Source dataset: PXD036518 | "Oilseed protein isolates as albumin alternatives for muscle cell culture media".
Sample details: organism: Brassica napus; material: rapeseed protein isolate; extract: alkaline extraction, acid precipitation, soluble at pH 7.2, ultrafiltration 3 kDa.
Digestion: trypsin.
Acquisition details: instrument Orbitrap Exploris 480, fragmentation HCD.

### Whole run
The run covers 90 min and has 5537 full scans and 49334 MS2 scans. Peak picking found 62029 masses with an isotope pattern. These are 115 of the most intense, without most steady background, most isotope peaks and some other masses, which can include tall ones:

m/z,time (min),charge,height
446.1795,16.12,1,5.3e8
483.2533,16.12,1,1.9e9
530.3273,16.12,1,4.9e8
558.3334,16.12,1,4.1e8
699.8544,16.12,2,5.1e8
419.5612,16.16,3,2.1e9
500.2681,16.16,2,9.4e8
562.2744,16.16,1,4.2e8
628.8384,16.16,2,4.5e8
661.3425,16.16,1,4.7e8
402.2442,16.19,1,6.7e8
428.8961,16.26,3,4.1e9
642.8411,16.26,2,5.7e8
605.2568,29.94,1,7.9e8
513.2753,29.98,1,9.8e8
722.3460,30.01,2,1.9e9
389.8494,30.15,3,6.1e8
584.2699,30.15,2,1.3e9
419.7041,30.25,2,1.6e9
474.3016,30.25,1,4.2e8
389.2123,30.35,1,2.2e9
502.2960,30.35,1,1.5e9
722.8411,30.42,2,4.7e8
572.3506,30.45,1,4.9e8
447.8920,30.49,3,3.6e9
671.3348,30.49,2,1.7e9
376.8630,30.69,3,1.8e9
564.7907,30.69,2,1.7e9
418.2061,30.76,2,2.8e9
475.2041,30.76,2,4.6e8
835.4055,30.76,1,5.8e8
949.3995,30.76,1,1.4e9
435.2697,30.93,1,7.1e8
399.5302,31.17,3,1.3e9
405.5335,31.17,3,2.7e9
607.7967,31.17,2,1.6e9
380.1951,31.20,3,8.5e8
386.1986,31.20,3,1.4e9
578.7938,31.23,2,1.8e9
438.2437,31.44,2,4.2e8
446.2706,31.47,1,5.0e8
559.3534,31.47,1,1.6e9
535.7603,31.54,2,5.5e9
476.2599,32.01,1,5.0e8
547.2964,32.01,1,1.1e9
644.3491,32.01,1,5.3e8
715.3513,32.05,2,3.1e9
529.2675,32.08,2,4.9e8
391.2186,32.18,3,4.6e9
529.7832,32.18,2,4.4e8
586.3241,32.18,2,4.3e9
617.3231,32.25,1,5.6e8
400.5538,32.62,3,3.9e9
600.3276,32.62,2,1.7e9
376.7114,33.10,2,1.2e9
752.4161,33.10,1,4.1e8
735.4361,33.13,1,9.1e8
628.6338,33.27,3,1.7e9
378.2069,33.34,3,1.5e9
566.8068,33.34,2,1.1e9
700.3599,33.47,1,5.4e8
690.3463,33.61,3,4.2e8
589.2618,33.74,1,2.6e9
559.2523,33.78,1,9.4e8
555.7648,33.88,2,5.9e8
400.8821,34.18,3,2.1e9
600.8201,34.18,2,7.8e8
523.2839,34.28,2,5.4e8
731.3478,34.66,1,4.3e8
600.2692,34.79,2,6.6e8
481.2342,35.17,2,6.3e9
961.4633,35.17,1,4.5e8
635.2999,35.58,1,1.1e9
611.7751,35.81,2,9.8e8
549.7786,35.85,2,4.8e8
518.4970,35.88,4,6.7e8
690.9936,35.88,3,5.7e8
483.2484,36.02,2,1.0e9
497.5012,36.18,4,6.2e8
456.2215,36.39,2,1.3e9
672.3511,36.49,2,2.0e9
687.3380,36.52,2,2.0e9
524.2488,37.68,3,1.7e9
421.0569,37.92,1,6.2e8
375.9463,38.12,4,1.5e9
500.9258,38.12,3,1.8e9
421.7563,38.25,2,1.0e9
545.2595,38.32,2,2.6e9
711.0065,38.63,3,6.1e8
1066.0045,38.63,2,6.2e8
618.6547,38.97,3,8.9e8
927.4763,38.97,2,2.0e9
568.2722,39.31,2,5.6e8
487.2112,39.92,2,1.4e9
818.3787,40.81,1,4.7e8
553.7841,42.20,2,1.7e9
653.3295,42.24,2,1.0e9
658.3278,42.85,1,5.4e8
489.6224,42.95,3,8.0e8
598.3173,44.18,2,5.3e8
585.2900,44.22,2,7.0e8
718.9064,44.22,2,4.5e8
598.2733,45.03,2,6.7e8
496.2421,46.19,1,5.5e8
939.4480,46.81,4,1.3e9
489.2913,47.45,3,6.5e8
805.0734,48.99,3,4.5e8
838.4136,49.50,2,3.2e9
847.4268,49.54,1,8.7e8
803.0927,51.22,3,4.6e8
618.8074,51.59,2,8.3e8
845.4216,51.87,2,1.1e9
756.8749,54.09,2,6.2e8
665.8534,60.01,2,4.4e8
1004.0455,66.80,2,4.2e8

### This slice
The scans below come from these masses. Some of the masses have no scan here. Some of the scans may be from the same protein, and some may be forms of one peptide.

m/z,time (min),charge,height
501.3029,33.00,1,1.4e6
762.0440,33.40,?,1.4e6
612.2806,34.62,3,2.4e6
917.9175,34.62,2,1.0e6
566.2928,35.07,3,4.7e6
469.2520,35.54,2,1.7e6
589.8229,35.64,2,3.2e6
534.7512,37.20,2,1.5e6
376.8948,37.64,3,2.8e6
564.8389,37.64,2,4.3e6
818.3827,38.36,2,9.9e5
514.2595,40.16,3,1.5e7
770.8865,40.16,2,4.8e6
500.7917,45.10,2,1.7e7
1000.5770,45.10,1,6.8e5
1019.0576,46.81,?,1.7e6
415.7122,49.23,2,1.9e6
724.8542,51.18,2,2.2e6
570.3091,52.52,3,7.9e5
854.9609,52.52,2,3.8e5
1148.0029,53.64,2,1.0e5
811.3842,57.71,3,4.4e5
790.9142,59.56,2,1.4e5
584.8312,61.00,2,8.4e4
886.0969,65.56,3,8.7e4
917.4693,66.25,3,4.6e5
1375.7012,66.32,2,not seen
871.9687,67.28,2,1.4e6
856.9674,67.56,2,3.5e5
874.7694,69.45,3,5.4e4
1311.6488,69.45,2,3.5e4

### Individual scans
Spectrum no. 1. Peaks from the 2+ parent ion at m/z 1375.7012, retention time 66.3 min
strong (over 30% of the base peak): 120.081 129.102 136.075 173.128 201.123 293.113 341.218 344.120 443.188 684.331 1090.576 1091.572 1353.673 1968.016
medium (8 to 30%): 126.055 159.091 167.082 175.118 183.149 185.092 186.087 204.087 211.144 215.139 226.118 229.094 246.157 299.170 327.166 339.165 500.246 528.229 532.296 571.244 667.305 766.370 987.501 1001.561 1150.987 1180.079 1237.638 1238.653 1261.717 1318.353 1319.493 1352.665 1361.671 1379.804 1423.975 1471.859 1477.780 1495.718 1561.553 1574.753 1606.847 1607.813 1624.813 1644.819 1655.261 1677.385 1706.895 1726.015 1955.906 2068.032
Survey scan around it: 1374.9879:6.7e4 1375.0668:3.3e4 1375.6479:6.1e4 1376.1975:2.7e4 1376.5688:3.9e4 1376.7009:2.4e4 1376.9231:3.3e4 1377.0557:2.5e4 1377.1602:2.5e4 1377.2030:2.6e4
Putative peptide: NNDVQLVDFVESEFLGEQVEAIKK (prob. 90%)
Ion assignments: 120.081 (imm(F)) | 129.102 (y1-H2O) | 229.094 (b2) | 341.218 (int VQL) | 344.120 (b3) | 443.188 (b4) | 571.244 (b5) | 667.305 (b6-NH3) | 684.331 (b6) | 766.370 (b7-NH3) | 1001.561 (y9) | 1090.576 (y19 2+) | 1261.717 (y11) | 1477.780 (y13) | 1606.847 (y14) | 1968.016 (y17)

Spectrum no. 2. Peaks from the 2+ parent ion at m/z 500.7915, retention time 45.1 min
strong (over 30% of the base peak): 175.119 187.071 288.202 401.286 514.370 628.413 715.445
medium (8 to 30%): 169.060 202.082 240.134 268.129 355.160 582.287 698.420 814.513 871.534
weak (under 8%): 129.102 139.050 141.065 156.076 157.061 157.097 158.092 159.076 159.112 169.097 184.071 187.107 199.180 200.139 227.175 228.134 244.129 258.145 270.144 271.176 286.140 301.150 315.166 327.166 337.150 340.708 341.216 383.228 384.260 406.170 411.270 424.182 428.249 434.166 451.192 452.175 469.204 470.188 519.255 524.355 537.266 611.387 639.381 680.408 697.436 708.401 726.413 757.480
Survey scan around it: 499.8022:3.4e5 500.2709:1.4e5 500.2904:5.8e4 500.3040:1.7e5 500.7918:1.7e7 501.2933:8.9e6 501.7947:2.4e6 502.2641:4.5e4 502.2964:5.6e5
Putative peptide: EGVSNIILR (prob. 99%)
Ion assignments: 129.102 (int GV-CO) | 157.097 (int GV) | 158.092 (y1-NH3) | 159.076 (a2) | 159.112 (int VS-CO) | 169.060 (b2-H2O) | 169.097 (int VS-H2O) | 175.119 (y1) | 184.071 (int SN-H2O) | 187.071 (b2) | 187.107 (int VS) | 199.180 (int II-CO) | 200.139 (int NI-CO) | 202.082 (int SN) | 227.175 (int II) | 228.134 (int NI) | 244.129 (int GVS) | 258.145 (a3) | 268.129 (b3-H2O) | 271.176 (y2-NH3) | 286.140 (b3) | 288.202 (y2) | 301.150 (int VSN) | 315.166 (int SNI) | 341.216 (int NII) | 355.160 (b4-H2O) | 384.260 (y3-NH3) | 401.286 (y3) | 428.249 (int SNII) | 469.204 (b5-H2O) | 470.188 (b5-NH3) | 514.370 (y4) | 582.287 (b6-H2O) | 611.387 (y5-NH3) | 628.413 (y5) | 697.436 (y6-H2O) | 698.420 (y6-NH3) | 715.445 (y6) | 814.513 (y7) | 871.534 (y8)

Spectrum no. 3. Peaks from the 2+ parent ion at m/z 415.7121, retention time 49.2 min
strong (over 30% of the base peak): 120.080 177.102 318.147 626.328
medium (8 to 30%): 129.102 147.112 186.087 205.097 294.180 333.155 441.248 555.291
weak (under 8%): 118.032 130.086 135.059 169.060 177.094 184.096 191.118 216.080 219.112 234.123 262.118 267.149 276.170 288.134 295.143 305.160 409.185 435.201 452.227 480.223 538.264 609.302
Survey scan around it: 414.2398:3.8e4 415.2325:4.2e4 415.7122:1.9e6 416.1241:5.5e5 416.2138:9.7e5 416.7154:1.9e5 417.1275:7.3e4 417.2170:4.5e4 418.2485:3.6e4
Putative peptide: GFANFFK (prob. 99%)
Ion assignments: 120.080 (imm(F)) | 129.102 (y1-H2O) | 130.086 (y1-NH3) | 147.112 (y1) | 177.102 (a2) | 186.087 (int AN) | 191.118 (int FA-CO) | 205.097 (b2) | 219.112 (int FA) | 234.123 (int NF-CO) | 262.118 (int NF) | 267.149 (int FF-CO) | 276.170 (y2-H2O) | 294.180 (y2) | 295.143 (int FF) | 333.155 (int FAN) | 409.185 (int NFF) | 441.248 (y3) | 480.223 (int FANF) | 538.264 (y4-NH3) | 555.291 (y4) | 609.302 (y5-NH3) | 626.328 (y5)

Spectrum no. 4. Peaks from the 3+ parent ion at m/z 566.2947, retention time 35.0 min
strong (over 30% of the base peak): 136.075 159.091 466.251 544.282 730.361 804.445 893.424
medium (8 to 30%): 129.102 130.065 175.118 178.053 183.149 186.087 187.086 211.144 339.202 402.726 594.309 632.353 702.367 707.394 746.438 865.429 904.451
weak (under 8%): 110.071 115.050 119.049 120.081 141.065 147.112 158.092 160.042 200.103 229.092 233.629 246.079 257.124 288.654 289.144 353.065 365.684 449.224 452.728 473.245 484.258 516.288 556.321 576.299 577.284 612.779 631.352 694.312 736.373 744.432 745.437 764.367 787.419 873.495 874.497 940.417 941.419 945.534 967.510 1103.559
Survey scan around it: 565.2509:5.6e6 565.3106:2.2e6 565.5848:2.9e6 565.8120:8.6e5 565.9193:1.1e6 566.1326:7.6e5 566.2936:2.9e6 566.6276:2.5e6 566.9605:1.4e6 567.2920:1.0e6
Putative peptide: RASSAAWYPIQPGHR (prob. 99%)
Ion assignments: 110.071 (imm(H)) | 136.075 (imm(Y)) | 158.092 (b3 2+) | 159.091 (imm(W)) | 175.118 (y1) | 183.149 (int PI-CO) | 211.144 (int PI) | 233.629 (y4 2+) | 289.144 (y5-NH3 2+) | 339.202 (int PIQ) | 365.684 (b7 2+) | 402.726 (y7 2+) | 449.224 (y4-NH3) | 466.251 (y4) | 473.245 (b5) | 484.258 (y8 2+) | 516.288 (a6) | 544.282 (b6) | 577.284 (y5-NH3) | 594.309 (y5) | 702.367 (a7) | 707.394 (y6) | 730.361 (b7) | 787.419 (y7-NH3) | 804.445 (y7) | 865.429 (a8) | 893.424 (b8) | 967.510 (y8) | 1103.559 (b10)

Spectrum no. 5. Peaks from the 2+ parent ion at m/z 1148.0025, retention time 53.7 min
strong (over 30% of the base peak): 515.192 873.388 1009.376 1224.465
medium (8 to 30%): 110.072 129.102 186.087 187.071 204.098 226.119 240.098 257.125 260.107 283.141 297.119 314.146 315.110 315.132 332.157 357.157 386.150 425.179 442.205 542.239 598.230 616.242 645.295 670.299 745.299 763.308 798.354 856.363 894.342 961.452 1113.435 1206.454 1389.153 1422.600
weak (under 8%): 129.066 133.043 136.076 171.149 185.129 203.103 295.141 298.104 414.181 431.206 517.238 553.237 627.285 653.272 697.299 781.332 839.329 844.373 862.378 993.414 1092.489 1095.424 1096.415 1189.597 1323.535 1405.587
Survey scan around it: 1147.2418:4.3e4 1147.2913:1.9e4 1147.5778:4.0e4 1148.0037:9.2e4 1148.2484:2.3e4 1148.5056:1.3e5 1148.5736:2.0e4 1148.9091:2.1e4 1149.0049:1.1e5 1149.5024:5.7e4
Putative peptide: no reliable match

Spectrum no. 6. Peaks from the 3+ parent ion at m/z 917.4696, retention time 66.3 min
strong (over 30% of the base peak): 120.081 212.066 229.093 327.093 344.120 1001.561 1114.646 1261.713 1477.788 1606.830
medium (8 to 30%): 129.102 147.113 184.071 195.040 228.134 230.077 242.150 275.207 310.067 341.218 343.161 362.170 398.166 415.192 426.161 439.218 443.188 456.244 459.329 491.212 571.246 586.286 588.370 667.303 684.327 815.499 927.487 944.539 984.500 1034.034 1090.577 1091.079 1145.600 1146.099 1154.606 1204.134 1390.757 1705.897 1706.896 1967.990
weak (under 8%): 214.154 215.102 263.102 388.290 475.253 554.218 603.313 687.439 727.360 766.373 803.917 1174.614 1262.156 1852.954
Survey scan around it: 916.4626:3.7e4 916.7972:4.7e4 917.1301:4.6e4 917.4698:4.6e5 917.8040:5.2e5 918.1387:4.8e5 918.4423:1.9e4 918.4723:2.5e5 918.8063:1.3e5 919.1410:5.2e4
The same neutral mass as scan 1, in a different charge state and at about the same time. Shared peaks include that scan's b5, b6, y9, y11, y13, y14, y17 and y19 2+.
Putative peptide: NNDVQLVDFVESEFLGEQVEAIKK (prob. 99%)
Ion assignments: 120.081 (imm(F)) | 129.102 (y1-H2O) | 147.113 (y1) | 212.066 (b2-NH3) | 214.154 (int QL-CO) | 215.102 (int DV) | 228.134 (int VQ) | 229.093 (b2) | 230.077 (int ND) | 242.150 (int QL) | 263.102 (int DF) | 275.207 (y2) | 327.093 (b3-NH3) | 341.218 (int VQL) | 343.161 (int DVQ) | 344.120 (b3) | 362.170 (int VDF) | 388.290 (y3) | 415.192 (a4) | 426.161 (b4-NH3) | 443.188 (b4) | 456.244 (int DVQL) | 459.329 (y4) | 475.253 (int LVDF) | 491.212 (int DFVE) | 554.218 (b5-NH3) | 571.246 (b5) | 588.370 (y5) | 667.303 (b6-NH3) | 684.327 (b6) | 687.439 (y6) | 766.373 (b7-NH3) | 803.917 (y14 2+) | 815.499 (y7) | 944.539 (y8) | 984.500 (y17 2+) | 1001.561 (y9) | 1034.034 (y18 2+) | 1090.577 (y19 2+) | 1091.079 (y19 2+ 13C) | 1114.646 (y10) | 1145.600 (y20-H2O 2+) | 1146.099 (y20-NH3 2+) | 1154.606 (y20 2+) | 1204.134 (y21 2+) | 1261.713 (y11) | 1390.757 (y12) | 1477.788 (y13) | 1606.830 (y14) | 1705.897 (y15) | 1706.896 (y15 13C) | 1852.954 (y16) | 1967.990 (y17)

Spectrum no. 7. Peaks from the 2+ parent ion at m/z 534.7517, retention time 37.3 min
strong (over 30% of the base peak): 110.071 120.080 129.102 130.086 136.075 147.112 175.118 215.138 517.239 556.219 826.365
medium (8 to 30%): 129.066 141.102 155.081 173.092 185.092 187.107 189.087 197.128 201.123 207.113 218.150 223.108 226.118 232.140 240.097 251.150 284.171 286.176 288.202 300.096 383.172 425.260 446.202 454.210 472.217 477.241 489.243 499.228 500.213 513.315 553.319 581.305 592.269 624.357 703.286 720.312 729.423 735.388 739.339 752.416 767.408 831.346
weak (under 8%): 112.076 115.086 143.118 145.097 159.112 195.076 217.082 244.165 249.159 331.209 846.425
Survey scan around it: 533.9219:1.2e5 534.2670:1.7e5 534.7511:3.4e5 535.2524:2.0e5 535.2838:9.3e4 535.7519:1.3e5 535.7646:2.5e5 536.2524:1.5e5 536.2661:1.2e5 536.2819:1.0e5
Putative peptide: EISFDQSSR (prob. 99%)
Ion assignments: 120.080 (imm(F)) | 175.118 (y1) | 215.138 (a2) | 477.241 (b4) | 592.269 (b5) | 703.286 (b6-NH3) | 720.312 (b6) | 739.339 (y6) | 826.365 (y7)

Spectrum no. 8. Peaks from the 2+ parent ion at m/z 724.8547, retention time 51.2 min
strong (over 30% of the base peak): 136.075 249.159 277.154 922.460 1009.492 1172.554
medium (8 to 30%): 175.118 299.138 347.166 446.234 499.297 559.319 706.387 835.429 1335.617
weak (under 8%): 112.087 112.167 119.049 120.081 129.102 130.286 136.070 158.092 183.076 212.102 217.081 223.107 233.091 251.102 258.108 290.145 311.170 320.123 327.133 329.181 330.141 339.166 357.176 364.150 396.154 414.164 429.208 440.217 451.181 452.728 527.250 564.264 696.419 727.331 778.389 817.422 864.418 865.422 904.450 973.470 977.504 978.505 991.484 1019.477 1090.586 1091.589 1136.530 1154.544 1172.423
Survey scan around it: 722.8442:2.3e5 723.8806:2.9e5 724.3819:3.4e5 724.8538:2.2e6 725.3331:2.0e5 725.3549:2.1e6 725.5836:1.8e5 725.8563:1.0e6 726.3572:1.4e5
Putative peptide: IYYSSEFLVGDR (prob. 99%)
Ion assignments: 112.087 (imm(R-NH3)) | 120.081 (imm(F)) | 136.075 (imm(Y)) | 158.092 (y1-NH3) | 175.118 (y1) | 217.081 (int SE) | 223.107 (int YS-CO) | 233.091 (int YS-H2O) | 249.159 (a2) | 251.102 (int YS) | 277.154 (b2) | 290.145 (y2) | 299.138 (int YY-CO) | 327.133 (int YY) | 330.141 (y3-NH3) | 347.166 (y3) | 364.150 (int SEF) | 396.154 (int YYS-H2O) | 414.164 (int YYS) | 429.208 (y4-NH3) | 440.217 (b3) | 446.234 (y4) | 451.181 (int SSEF) | 452.728 (y8-H2O 2+) | 527.250 (b4) | 559.319 (y5) | 706.387 (y6) | 817.422 (y7-H2O) | 835.429 (y7) | 904.450 (y8-H2O) | 922.460 (y8) | 991.484 (y9-H2O) | 1009.492 (y9) | 1154.544 (y10-H2O) | 1172.554 (y10) | 1335.617 (y11)
Apparently also in the isolation window: EAGVILSYDPNLR [z=2] - 258.108 (b3) | 357.176 (b4) | 499.297 (y4) | 864.418 (y7) | 977.504 (y8) | 1090.586 (y9)

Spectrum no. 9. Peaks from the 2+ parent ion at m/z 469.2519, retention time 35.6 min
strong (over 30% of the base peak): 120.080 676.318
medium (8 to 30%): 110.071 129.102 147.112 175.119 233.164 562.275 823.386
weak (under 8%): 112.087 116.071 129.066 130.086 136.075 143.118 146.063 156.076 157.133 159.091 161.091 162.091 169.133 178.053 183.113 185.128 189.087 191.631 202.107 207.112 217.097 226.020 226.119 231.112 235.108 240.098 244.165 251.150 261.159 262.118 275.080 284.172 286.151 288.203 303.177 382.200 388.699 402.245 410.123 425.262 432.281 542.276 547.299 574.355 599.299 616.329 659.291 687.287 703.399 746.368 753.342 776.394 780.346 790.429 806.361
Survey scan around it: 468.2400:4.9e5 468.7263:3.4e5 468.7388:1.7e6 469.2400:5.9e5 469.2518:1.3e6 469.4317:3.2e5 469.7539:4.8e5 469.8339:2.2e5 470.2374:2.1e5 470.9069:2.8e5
Putative peptide: FSEAATALK (prob. 95%); FSEKLADK (prob. 5%)
Ion assignments (top candidate): 120.080 (imm(F)) | 129.102 (y1-H2O) | 130.086 (y1-NH3) | 147.112 (y1) | 207.112 (a2) | 217.097 (b2-H2O) | 235.108 (b2) | 432.281 (y4) | 574.355 (y6) | 703.399 (y7) | 790.429 (y8)

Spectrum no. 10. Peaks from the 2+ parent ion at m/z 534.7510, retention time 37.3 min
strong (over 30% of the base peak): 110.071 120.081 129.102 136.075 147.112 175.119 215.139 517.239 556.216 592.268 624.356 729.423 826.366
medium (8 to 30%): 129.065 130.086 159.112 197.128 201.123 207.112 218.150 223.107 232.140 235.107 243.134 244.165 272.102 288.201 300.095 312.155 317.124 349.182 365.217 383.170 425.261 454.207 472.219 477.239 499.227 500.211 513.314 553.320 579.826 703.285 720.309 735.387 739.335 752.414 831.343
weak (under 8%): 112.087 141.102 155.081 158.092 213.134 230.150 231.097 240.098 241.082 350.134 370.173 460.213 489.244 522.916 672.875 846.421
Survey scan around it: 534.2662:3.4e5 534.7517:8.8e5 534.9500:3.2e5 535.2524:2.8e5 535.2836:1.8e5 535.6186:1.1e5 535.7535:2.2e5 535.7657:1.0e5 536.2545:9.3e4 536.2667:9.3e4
The same precursor as scan 7 and at about the same time. Shared peaks include that scan's y1, y6 and y7.
Putative peptide: EISFDQSSR (prob. 99%)
Ion assignments: 112.087 (imm(R-NH3)) | 120.081 (imm(F)) | 158.092 (y1-NH3) | 175.119 (y1) | 215.139 (a2) | 243.134 (b2) | 312.155 (b3-H2O) | 349.182 (y3) | 350.134 (int SFD) | 370.173 (y6 2+) | 460.213 (y4-NH3) | 703.285 (b6-NH3) | 739.335 (y6) | 826.366 (y7)

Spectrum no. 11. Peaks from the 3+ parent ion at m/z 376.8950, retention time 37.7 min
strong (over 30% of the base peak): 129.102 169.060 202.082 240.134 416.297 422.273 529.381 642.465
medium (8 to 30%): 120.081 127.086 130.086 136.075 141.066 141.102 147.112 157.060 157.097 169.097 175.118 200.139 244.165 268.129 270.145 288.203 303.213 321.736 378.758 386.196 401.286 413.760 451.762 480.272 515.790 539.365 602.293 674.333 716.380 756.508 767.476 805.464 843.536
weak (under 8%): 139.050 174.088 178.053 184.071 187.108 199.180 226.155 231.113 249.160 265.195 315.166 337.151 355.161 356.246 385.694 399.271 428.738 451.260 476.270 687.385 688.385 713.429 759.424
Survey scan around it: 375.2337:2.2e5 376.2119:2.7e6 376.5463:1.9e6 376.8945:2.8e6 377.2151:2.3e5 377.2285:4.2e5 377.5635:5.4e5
Compared with scan 2, the neutral mass is about 128.09 Da heavier. Moved by the same mass: scan 2's y1 to 303.213 (y2 here), y2 to 416.297 (y3 here), y3 to 529.381 (y4 here), y4 to 642.465 (y5 here), y5 to 756.508 (y6 here).
Putative peptide: EGVSNIILRK (prob. 99%)
Ion assignments: 129.102 (y1-H2O) | 130.086 (y1-NH3) | 147.112 (y1) | 157.097 (int GV) | 169.060 (b2-H2O) | 169.097 (int VS-H2O) | 174.088 (int SN-CO) | 184.071 (int SN-H2O) | 187.108 (int VS) | 200.139 (y3-NH3 2+) | 202.082 (int SN) | 265.195 (y4 2+) | 268.129 (b3-H2O) | 303.213 (y2) | 315.166 (int SNI) | 321.736 (y5 2+) | 355.161 (b4-H2O) | 378.758 (y6 2+) | 399.271 (y3-NH3) | 413.760 (y7-NH3 2+) | 416.297 (y3) | 422.273 (y7 2+) | 529.381 (y4) | 642.465 (y5) | 756.508 (y6) | 843.536 (y7)

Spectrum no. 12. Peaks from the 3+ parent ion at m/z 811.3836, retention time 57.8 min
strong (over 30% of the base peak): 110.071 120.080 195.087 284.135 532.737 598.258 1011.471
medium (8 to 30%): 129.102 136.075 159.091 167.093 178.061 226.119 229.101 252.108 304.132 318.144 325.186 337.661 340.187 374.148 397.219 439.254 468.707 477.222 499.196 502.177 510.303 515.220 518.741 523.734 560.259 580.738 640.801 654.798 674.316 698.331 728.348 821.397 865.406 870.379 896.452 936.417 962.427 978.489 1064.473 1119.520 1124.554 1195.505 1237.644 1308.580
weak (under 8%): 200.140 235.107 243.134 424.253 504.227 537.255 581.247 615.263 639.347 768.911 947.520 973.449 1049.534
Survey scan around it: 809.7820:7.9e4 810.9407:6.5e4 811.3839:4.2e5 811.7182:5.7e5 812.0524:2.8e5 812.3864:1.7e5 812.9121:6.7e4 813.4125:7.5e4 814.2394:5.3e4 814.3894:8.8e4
Putative peptide: GHGVWHFDQMLLDEQELLHAG (prob. 99%)
Ion assignments: 110.071 (imm(H)) | 120.080 (imm(F)) | 159.091 (imm(W)) | 167.093 (a2) | 195.087 (b2) | 243.134 (int EL) | 252.108 (b3) | 284.135 (y3) | 337.661 (b6 2+) | 397.219 (y4) | 468.707 (b8 2+) | 502.177 (int DEQE) | 510.303 (y5) | 523.734 (b9-H2O 2+) | 532.737 (b9 2+) | 537.255 (b5) | 598.258 (b10 2+) | 639.347 (y6) | 654.798 (b11 2+) | 674.316 (b6) | 896.452 (y8) | 936.417 (b8) | 1011.471 (y9) | 1064.473 (b9) | 1119.520 (y19 2+) | 1124.554 (y10) | 1195.505 (b10) | 1237.644 (y11) | 1308.580 (b11)

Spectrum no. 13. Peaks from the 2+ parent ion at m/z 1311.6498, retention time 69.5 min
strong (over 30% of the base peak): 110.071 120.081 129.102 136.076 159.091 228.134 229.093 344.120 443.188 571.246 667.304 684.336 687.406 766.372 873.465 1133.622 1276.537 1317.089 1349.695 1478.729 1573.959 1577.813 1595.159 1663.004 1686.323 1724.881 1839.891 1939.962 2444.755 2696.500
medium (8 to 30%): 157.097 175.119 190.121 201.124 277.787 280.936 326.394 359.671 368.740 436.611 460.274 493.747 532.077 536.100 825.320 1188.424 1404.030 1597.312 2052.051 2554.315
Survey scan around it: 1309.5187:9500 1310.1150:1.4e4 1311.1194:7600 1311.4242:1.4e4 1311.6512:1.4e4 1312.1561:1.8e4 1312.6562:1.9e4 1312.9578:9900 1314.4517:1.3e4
Against scan 6, the neutral mass is about 128.10 Da lighter. Shared peaks include scan 6's b2, b3, b4, b5 and b6. Shifted by that mass: scan 6's y5 to 460.274 (y4 here), y7 to 687.406 (y6 here), y9 to 873.465 (y8 here), y11 to 1133.622 (y10 here), y13 to 1349.695 (y12 here).
Putative peptide: NNDVQLVDFVESEFLGEQVEAIK (prob. 99%)
Ion assignments: 120.081 (imm(F)) | 129.102 (y1-H2O) | 228.134 (int VQ) | 229.093 (b2) | 344.120 (b3) | 443.188 (b4) | 460.274 (y4) | 571.246 (b5) | 667.304 (b6-NH3) | 684.336 (b6) | 687.406 (y6) | 766.372 (b7-NH3) | 873.465 (y8) | 1133.622 (y10) | 1349.695 (y12) | 1478.729 (y13) | 1577.813 (y14) | 1724.881 (y15) | 1839.891 (y16) | 2052.051 (y18)

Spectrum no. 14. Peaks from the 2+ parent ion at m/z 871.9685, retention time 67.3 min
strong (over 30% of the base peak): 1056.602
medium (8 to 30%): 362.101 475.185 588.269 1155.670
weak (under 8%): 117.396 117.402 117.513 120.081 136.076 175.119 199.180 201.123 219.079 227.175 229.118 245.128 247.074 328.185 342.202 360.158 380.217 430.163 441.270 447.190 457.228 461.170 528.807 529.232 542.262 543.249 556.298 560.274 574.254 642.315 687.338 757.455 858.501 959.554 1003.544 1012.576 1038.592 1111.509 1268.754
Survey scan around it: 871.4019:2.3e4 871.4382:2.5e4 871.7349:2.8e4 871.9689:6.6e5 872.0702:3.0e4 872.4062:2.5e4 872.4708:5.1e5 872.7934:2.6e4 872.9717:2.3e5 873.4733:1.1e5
Putative peptide: DMDLLVPTTPLTSLAR (prob. 99%)
Ion assignments: 175.119 (y1) | 199.180 (int LL-CO) | 201.123 (int SL) | 219.079 (a2) | 227.175 (int LL) | 229.118 (int DL) | 247.074 (b2) | 342.202 (int DLL) | 360.158 (int MDL) | 362.101 (b3) | 441.270 (int DLLV) | 447.190 (a4) | 475.185 (b4) | 528.807 (y10 2+) | 560.274 (a5) | 588.269 (b5) | 687.338 (b6) | 757.455 (y7) | 858.501 (y8) | 959.554 (y9) | 1038.592 (y10-H2O) | 1056.602 (y10) | 1155.670 (y11) | 1268.754 (y12)

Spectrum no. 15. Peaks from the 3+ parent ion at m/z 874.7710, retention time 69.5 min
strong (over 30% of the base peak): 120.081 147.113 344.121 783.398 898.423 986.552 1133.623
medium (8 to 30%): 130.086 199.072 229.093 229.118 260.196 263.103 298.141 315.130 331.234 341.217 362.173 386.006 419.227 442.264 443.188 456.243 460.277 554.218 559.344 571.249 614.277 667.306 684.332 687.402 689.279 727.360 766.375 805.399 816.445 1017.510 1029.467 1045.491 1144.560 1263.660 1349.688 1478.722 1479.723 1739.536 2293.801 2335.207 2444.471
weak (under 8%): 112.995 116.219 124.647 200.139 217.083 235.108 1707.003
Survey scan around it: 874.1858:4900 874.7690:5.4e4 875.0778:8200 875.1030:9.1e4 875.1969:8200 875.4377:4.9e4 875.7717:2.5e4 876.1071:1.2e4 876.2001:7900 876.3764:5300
The same neutral mass as scan 13, in a different charge state and at about the same time. Recurring here: that scan's b4, b5, b6, y4, y6, y10, y12 and y13.
Putative peptide: NNDVQLVDFVESEFLGEQVEAIK (prob. 99%)
Ion assignments: 120.081 (imm(F)) | 130.086 (y1-NH3) | 147.113 (y1) | 199.072 (int ES-H2O) | 217.083 (int ES) | 229.093 (b2) | 229.118 (int VE) | 235.108 (int DF-CO) | 260.196 (y2) | 263.103 (int DF) | 315.130 (int GEQ) | 331.234 (y3) | 341.217 (int VQL) | 344.121 (b3) | 362.173 (int VDF) | 442.264 (y4-H2O) | 443.188 (b4) | 456.243 (int DVQL) | 460.277 (y4) | 554.218 (b5-NH3) | 559.344 (y5) | 571.249 (b5) | 667.306 (b6-NH3) | 684.332 (b6) | 687.402 (y6) | 766.375 (b7-NH3) | 783.398 (b7) | 816.445 (y7) | 898.423 (b8) | 986.552 (y9) | 1045.491 (b9) | 1133.623 (y10) | 1144.560 (b10) | 1349.688 (y12) | 1478.722 (y13) | 1479.723 (y13 13C)

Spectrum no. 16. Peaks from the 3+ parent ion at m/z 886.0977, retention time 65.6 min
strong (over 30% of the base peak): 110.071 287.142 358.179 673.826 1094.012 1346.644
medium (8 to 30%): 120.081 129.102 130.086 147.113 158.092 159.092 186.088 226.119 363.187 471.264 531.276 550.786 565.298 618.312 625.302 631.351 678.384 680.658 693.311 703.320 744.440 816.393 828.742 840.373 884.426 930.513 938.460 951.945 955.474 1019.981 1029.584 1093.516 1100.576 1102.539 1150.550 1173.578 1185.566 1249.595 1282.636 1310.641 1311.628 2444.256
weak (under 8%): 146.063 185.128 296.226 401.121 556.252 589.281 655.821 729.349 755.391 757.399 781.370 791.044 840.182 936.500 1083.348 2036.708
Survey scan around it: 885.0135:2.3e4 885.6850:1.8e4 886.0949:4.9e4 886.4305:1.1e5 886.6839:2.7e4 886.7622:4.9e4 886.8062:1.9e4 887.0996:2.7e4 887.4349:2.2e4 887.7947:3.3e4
Putative peptide: [Acetyl]-MLAIFHEAFAHPPEELYSPASEK (prob. 99%)
Ion assignments: 110.071 (imm(H)) | 120.081 (imm(F)) | 129.102 (y1-H2O) | 130.086 (y1-NH3) | 146.063 (a1) | 147.113 (y1) | 185.128 (int LA) | 287.142 (b2) | 358.179 (b3) | 363.187 (y3) | 471.264 (b4) | 531.276 (y5) | 618.312 (y6) | 625.302 (y11 2+) | 655.821 (b11 2+) | 673.826 (y12 2+) | 729.349 (int PPEELY) | 755.391 (b6) | 781.370 (y7) | 884.426 (b7) | 938.460 (b16 2+) | 955.474 (b8) | 1019.981 (b17 2+) | 1093.516 (y19 2+) | 1094.012 (y19 2+ 13C) | 1102.539 (b9) | 1173.578 (b10) | 1185.566 (y21 2+) | 1249.595 (y11) | 1282.636 (a11) | 1310.641 (b11) | 1346.644 (y12)

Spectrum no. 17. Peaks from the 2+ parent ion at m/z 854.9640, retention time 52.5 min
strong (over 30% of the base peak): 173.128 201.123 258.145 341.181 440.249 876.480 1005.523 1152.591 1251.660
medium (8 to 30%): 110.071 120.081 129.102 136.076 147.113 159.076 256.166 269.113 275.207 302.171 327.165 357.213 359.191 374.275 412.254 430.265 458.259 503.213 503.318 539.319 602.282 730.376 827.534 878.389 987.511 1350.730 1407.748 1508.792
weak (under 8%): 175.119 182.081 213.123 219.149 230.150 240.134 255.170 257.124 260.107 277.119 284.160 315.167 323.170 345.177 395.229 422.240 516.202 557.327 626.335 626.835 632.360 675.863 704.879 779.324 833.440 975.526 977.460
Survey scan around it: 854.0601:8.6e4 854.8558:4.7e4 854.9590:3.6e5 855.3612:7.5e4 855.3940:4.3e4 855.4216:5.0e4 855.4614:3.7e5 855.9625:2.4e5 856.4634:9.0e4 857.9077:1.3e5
Putative peptide: SLTGVVFEPFEEVKK (prob. 99%)
Ion assignments: 120.081 (imm(F)) | 129.102 (y1-H2O) | 147.113 (y1) | 159.076 (int TG) | 173.128 (a2) | 201.123 (b2) | 240.134 (int TGV-H2O) | 256.166 (int GVV) | 258.145 (int TGV) | 275.207 (y2) | 277.119 (int FE) | 284.160 (b3-H2O) | 302.171 (b3) | 341.181 (b4-H2O) | 357.213 (int EVK) | 359.191 (b4) | 374.275 (y3) | 430.265 (a5) | 440.249 (b5-H2O) | 458.259 (b5) | 503.213 (int EPFE) | 503.318 (y4) | 539.319 (b6-H2O) | 557.327 (b6) | 602.282 (int PFEEV) | 626.335 (y10 2+) | 626.835 (y10 2+ 13C) | 632.360 (y5) | 675.863 (y11 2+) | 730.376 (int PFEEVK) | 833.440 (b8) | 876.480 (y7) | 987.511 (y8-H2O) | 1005.523 (y8) | 1152.591 (y9) | 1251.660 (y10) | 1350.730 (y11) | 1407.748 (y12) | 1508.792 (y13)

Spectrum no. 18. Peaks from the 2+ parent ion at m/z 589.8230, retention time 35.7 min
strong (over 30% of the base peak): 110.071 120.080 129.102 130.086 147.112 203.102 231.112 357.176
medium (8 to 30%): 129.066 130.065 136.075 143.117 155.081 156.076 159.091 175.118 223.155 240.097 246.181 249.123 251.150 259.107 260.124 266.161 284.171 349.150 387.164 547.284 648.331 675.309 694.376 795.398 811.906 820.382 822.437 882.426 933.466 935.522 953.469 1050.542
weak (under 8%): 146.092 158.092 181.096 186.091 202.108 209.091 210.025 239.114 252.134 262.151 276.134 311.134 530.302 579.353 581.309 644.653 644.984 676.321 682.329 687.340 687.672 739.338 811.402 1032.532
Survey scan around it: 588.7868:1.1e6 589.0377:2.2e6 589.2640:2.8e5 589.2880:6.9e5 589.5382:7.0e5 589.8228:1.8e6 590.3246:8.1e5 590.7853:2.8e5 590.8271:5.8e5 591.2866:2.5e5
Putative peptide: KDLQDGYLVK (prob. 99%)
Ion assignments: 129.102 (y1-H2O) | 130.086 (y1-NH3) | 136.075 (imm(Y)) | 147.112 (y1) | 246.181 (y2) | 579.353 (y5) | 581.309 (precursor-NH3 2+) | 694.376 (y6) | 820.382 (b7) | 822.437 (y7) | 933.466 (b8) | 935.522 (y8) | 1032.532 (b9) | 1050.542 (y9)

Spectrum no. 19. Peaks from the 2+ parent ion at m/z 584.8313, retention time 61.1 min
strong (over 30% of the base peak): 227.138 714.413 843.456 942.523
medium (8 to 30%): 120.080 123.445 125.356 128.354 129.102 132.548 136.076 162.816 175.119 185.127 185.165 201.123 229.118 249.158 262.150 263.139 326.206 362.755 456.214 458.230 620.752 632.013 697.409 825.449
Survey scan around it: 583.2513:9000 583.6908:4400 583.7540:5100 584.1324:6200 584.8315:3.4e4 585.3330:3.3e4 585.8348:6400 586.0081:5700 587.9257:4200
Putative peptide: [Acetyl]-AIVEEPILSR (prob. 90%)
Ion assignments: 175.119 (y1) | 201.123 (int LS) | 227.138 (b2) | 229.118 (int VE) | 262.150 (y2) | 326.206 (b3) | 714.413 (y6) | 825.449 (y7-H2O) | 843.456 (y7) | 942.523 (y8)

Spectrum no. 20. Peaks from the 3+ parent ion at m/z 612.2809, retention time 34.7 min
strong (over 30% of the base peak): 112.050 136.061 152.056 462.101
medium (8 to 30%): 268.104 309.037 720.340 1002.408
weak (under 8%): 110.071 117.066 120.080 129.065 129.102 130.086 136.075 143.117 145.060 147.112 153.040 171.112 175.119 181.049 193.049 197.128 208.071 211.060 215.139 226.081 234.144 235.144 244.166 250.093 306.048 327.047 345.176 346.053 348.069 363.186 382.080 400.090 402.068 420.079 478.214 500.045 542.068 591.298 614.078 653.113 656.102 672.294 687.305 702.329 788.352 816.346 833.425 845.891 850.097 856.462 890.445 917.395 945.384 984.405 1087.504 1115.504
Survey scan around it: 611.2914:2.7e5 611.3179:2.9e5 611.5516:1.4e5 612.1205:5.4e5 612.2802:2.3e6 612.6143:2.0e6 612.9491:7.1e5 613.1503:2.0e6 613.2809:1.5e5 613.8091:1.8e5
Putative peptide: SGGERAEEEGIEIDESK (prob. 99%)
Ion assignments: 117.066 (a2) | 129.102 (y1-H2O) | 130.086 (y1-NH3) | 145.060 (b2) | 147.112 (y1) | 234.144 (y2) | 345.176 (y3-H2O) | 363.186 (y3) | 478.214 (y4) | 591.298 (y5) | 687.305 (b7) | 702.329 (y6-H2O) | 720.340 (y6) | 788.352 (a8) | 816.346 (b8) | 833.425 (y7) | 845.891 (y15 2+) | 890.445 (y8) | 917.395 (a9) | 945.384 (b9) | 984.405 (b10-H2O) | 1002.408 (b10) | 1087.504 (a11) | 1115.504 (b11)

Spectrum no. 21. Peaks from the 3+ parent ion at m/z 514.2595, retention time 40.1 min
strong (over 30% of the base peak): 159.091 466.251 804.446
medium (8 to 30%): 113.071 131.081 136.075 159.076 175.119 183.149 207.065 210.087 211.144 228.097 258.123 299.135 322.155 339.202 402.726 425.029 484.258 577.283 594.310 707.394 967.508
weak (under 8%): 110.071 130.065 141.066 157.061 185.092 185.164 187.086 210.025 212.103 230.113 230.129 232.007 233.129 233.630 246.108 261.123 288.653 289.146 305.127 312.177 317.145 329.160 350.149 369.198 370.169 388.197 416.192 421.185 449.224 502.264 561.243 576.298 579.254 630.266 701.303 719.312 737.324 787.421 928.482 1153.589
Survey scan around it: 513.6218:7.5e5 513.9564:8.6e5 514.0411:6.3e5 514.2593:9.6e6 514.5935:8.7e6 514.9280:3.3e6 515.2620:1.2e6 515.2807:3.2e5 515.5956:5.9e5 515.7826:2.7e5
Compared with scan 4, the neutral mass is about 156.11 Da lighter. Shared peaks include scan 4's y4, y4 2+, y5, y6, y7, y7 2+, y8 and y8 2+. Shifted by that mass: that scan's b5 to 317.145 (b4 here), b8 to 737.324 (b7 here).
Putative peptide: ASSAAWYPIQPGHR (prob. 99%)
Ion assignments: 110.071 (imm(H)) | 131.081 (a2) | 136.075 (imm(Y)) | 141.066 (b2-H2O) | 159.076 (b2) | 159.091 (imm(W)) | 175.119 (y1) | 183.149 (int PI-CO) | 211.144 (int PI) | 212.103 (int SAA-H2O) | 228.097 (b3-H2O) | 230.113 (int SAA) | 230.129 (int AW-CO) | 233.129 (int YP-CO) | 233.630 (y4 2+) | 246.108 (b3) | 258.123 (int AW) | 261.123 (int YP) | 289.146 (y5-NH3 2+) | 299.135 (b4-H2O) | 312.177 (y2) | 317.145 (b4) | 322.155 (int WY-CO) | 329.160 (int AAW) | 339.202 (int PIQ) | 350.149 (int WY) | 369.198 (y3) | 370.169 (b5-H2O) | 402.726 (y7 2+) | 416.192 (int SAAW) | 421.185 (int AWY) | 449.224 (y4-NH3) | 466.251 (y4) | 484.258 (y8 2+) | 502.264 (int YPIQ) | 577.283 (y5-NH3) | 594.310 (y5) | 707.394 (y6) | 719.312 (b7-H2O) | 737.324 (b7) | 787.421 (y7-NH3) | 804.446 (y7) | 967.508 (y8) | 1153.589 (y9)

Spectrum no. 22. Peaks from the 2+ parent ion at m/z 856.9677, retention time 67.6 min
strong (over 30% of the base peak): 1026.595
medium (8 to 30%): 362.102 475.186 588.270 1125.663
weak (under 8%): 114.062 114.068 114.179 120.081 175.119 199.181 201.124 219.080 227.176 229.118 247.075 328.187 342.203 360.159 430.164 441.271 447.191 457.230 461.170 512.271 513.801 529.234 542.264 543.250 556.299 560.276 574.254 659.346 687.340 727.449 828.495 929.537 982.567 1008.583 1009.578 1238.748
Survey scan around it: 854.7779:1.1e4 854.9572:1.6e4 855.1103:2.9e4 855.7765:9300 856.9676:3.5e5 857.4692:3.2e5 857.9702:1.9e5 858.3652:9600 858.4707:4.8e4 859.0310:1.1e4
Putative peptide: DMDLLVPTTPLASLAR (prob. 99%)
Ion assignments: 175.119 (y1) | 199.181 (int LL-CO) | 201.124 (int SL) | 219.080 (a2) | 227.176 (int LL) | 229.118 (int DL) | 247.075 (b2) | 342.203 (int DLL) | 360.159 (int MDL) | 362.102 (b3) | 441.271 (int DLLV) | 447.191 (a4) | 475.186 (b4) | 513.801 (y10 2+) | 560.276 (a5) | 588.270 (b5) | 659.346 (a6) | 687.340 (b6) | 727.449 (y7) | 828.495 (y8) | 929.537 (y9) | 1008.583 (y10-H2O) | 1009.578 (y10-H2O 13C) | 1026.595 (y10) | 1125.663 (y11) | 1238.748 (y12)

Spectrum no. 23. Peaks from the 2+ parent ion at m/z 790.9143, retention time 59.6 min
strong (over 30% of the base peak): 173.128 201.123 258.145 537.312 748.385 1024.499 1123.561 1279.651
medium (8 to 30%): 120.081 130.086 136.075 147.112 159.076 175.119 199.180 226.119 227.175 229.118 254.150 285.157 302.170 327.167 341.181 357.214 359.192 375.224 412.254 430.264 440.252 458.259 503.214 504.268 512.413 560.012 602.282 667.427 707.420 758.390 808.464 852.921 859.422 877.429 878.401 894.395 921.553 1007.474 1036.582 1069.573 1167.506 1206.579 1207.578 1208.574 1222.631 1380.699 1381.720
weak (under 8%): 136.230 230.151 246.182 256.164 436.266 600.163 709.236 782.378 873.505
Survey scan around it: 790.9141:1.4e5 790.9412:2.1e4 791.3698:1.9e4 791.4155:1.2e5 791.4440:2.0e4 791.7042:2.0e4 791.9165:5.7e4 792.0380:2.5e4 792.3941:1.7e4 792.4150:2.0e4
Compared with scan 17, the neutral mass is about 128.10 Da lighter. The peaks in common include that scan's b2, b3, b4, b5 and y1. Moved by the same mass: scan 17's y3 to 246.182 (y2 here), y4 to 375.224 (y3 here), y5 to 504.268 (y4 here), y7 to 748.385 (y6 here), y8 to 877.429 (y7 here).
Putative peptide: SLTGVVFEPFEEVK (prob. 99%)
Ion assignments: 120.081 (imm(F)) | 130.086 (y1-NH3) | 147.112 (y1) | 159.076 (int TG) | 173.128 (a2) | 201.123 (b2) | 229.118 (int EV) | 246.182 (y2) | 256.164 (int GVV) | 258.145 (int TGV) | 302.170 (b3) | 341.181 (b4-H2O) | 357.214 (y3-H2O) | 359.192 (b4) | 375.224 (y3) | 430.264 (a5) | 440.252 (b5-H2O) | 458.259 (b5) | 503.214 (int EPFE) | 504.268 (y4) | 602.282 (int PFEEV) | 748.385 (y6) | 859.422 (y7-H2O) | 877.429 (y7) | 1007.474 (y8-NH3) | 1024.499 (y8) | 1123.561 (y9) | 1222.631 (y10) | 1279.651 (y11) | 1380.699 (y12)
Apparently also in the isolation window: LLGNFDLTGIPPAPR [z=2] - 175.119 (y1) | 227.175 (b2) | 537.312 (y5) | 707.420 (y7) | 808.464 (y8) | 921.553 (y9) | 1036.582 (y10)

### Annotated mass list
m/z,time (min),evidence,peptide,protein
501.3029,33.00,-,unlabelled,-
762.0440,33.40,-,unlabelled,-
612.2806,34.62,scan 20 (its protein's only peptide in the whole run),SGGERAEEEGIEIDESK,SLE1 (rests on one peptide)
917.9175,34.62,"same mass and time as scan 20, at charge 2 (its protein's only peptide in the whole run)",SGGERAEEEGIEIDESK,SLE1 (rests on one peptide)
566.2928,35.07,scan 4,RASSAAWYPIQPGHR,MATH domain-containing protein (A0ABQ8BWT5)
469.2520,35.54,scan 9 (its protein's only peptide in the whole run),FSEAATALK,protein disulfide-isomerase (A0A078IT49) (rests on one peptide)
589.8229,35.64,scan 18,KDLQDGYLVK,MATH domain-containing protein (A0ABQ8BWT5)
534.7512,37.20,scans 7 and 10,EISFDQSSR,"RuBisCO large subunit-binding protein subunit alpha, chloroplastic (P21239)"
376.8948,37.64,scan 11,EGVSNIILRK,MATH domain-containing protein (A0ABQ8BWT5)
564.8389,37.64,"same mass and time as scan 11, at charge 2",EGVSNIILRK,MATH domain-containing protein (A0ABQ8BWT5)
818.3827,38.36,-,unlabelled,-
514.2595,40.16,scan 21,ASSAAWYPIQPGHR,MATH domain-containing protein (A0ABQ8BWT5)
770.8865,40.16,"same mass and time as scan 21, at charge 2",ASSAAWYPIQPGHR,MATH domain-containing protein (A0ABQ8BWT5)
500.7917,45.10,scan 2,EGVSNIILR,MATH domain-containing protein (A0ABQ8BWT5)
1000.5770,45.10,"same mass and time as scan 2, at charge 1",EGVSNIILR,MATH domain-containing protein (A0ABQ8BWT5)
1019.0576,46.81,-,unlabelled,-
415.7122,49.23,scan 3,GFANFFK,Ferritin (A0A078F287)
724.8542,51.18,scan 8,IYYSSEFLVGDR,MATH domain-containing protein (A0ABQ8BWT5)
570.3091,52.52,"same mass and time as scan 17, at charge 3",SLTGVVFEPFEEVKK,Ferritin (A0A078F287)
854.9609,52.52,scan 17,SLTGVVFEPFEEVKK,Ferritin (A0A078F287)
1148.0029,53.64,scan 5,unlabelled,-
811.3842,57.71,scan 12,GHGVWHFDQMLLDEQELLHAG,Ferritin (A0A078F287)
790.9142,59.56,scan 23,SLTGVVFEPFEEVK,Ferritin (A0A078F287)
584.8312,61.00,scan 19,[Acetyl]-AIVEEPILSR,a variant or close relative of Tr-type G domain-containing protein (A0ABQ8CI30)
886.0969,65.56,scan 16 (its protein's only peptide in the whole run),[Acetyl]-MLAIFHEAFAHPPEELYSPASEK,hypothetical protein (A0A816XSH9) (rests on one peptide)
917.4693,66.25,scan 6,NNDVQLVDFVESEFLGEQVEAIKK,Ferritin (A0A078F287)
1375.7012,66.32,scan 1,NNDVQLVDFVESEFLGEQVEAIKK,Ferritin (A0A078F287)
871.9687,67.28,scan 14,DMDLLVPTTPLTSLAR,Ferritin (A0A078F287)
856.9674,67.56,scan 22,DMDLLVPTTPLASLAR,a variant or close relative of Ferritin (A0A078F287)
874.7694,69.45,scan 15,NNDVQLVDFVESEFLGEQVEAIK,Ferritin (A0A078F287)
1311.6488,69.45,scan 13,NNDVQLVDFVESEFLGEQVEAIK,Ferritin (A0A078F287)

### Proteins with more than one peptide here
- Scans 1, 3, 6, 12, 13, 14, 15, 17, 22 and 23: 8 peptides of Ferritin (BnaA05g27910D, A0A078F287) or of its close relatives.
- Scans 2, 4, 8, 11, 18 and 21: 6 peptides of MATH domain-containing protein (HID58_031967, A0ABQ8BWT5). These scans cover residues 551-562 and 617-650 of its 673 residues.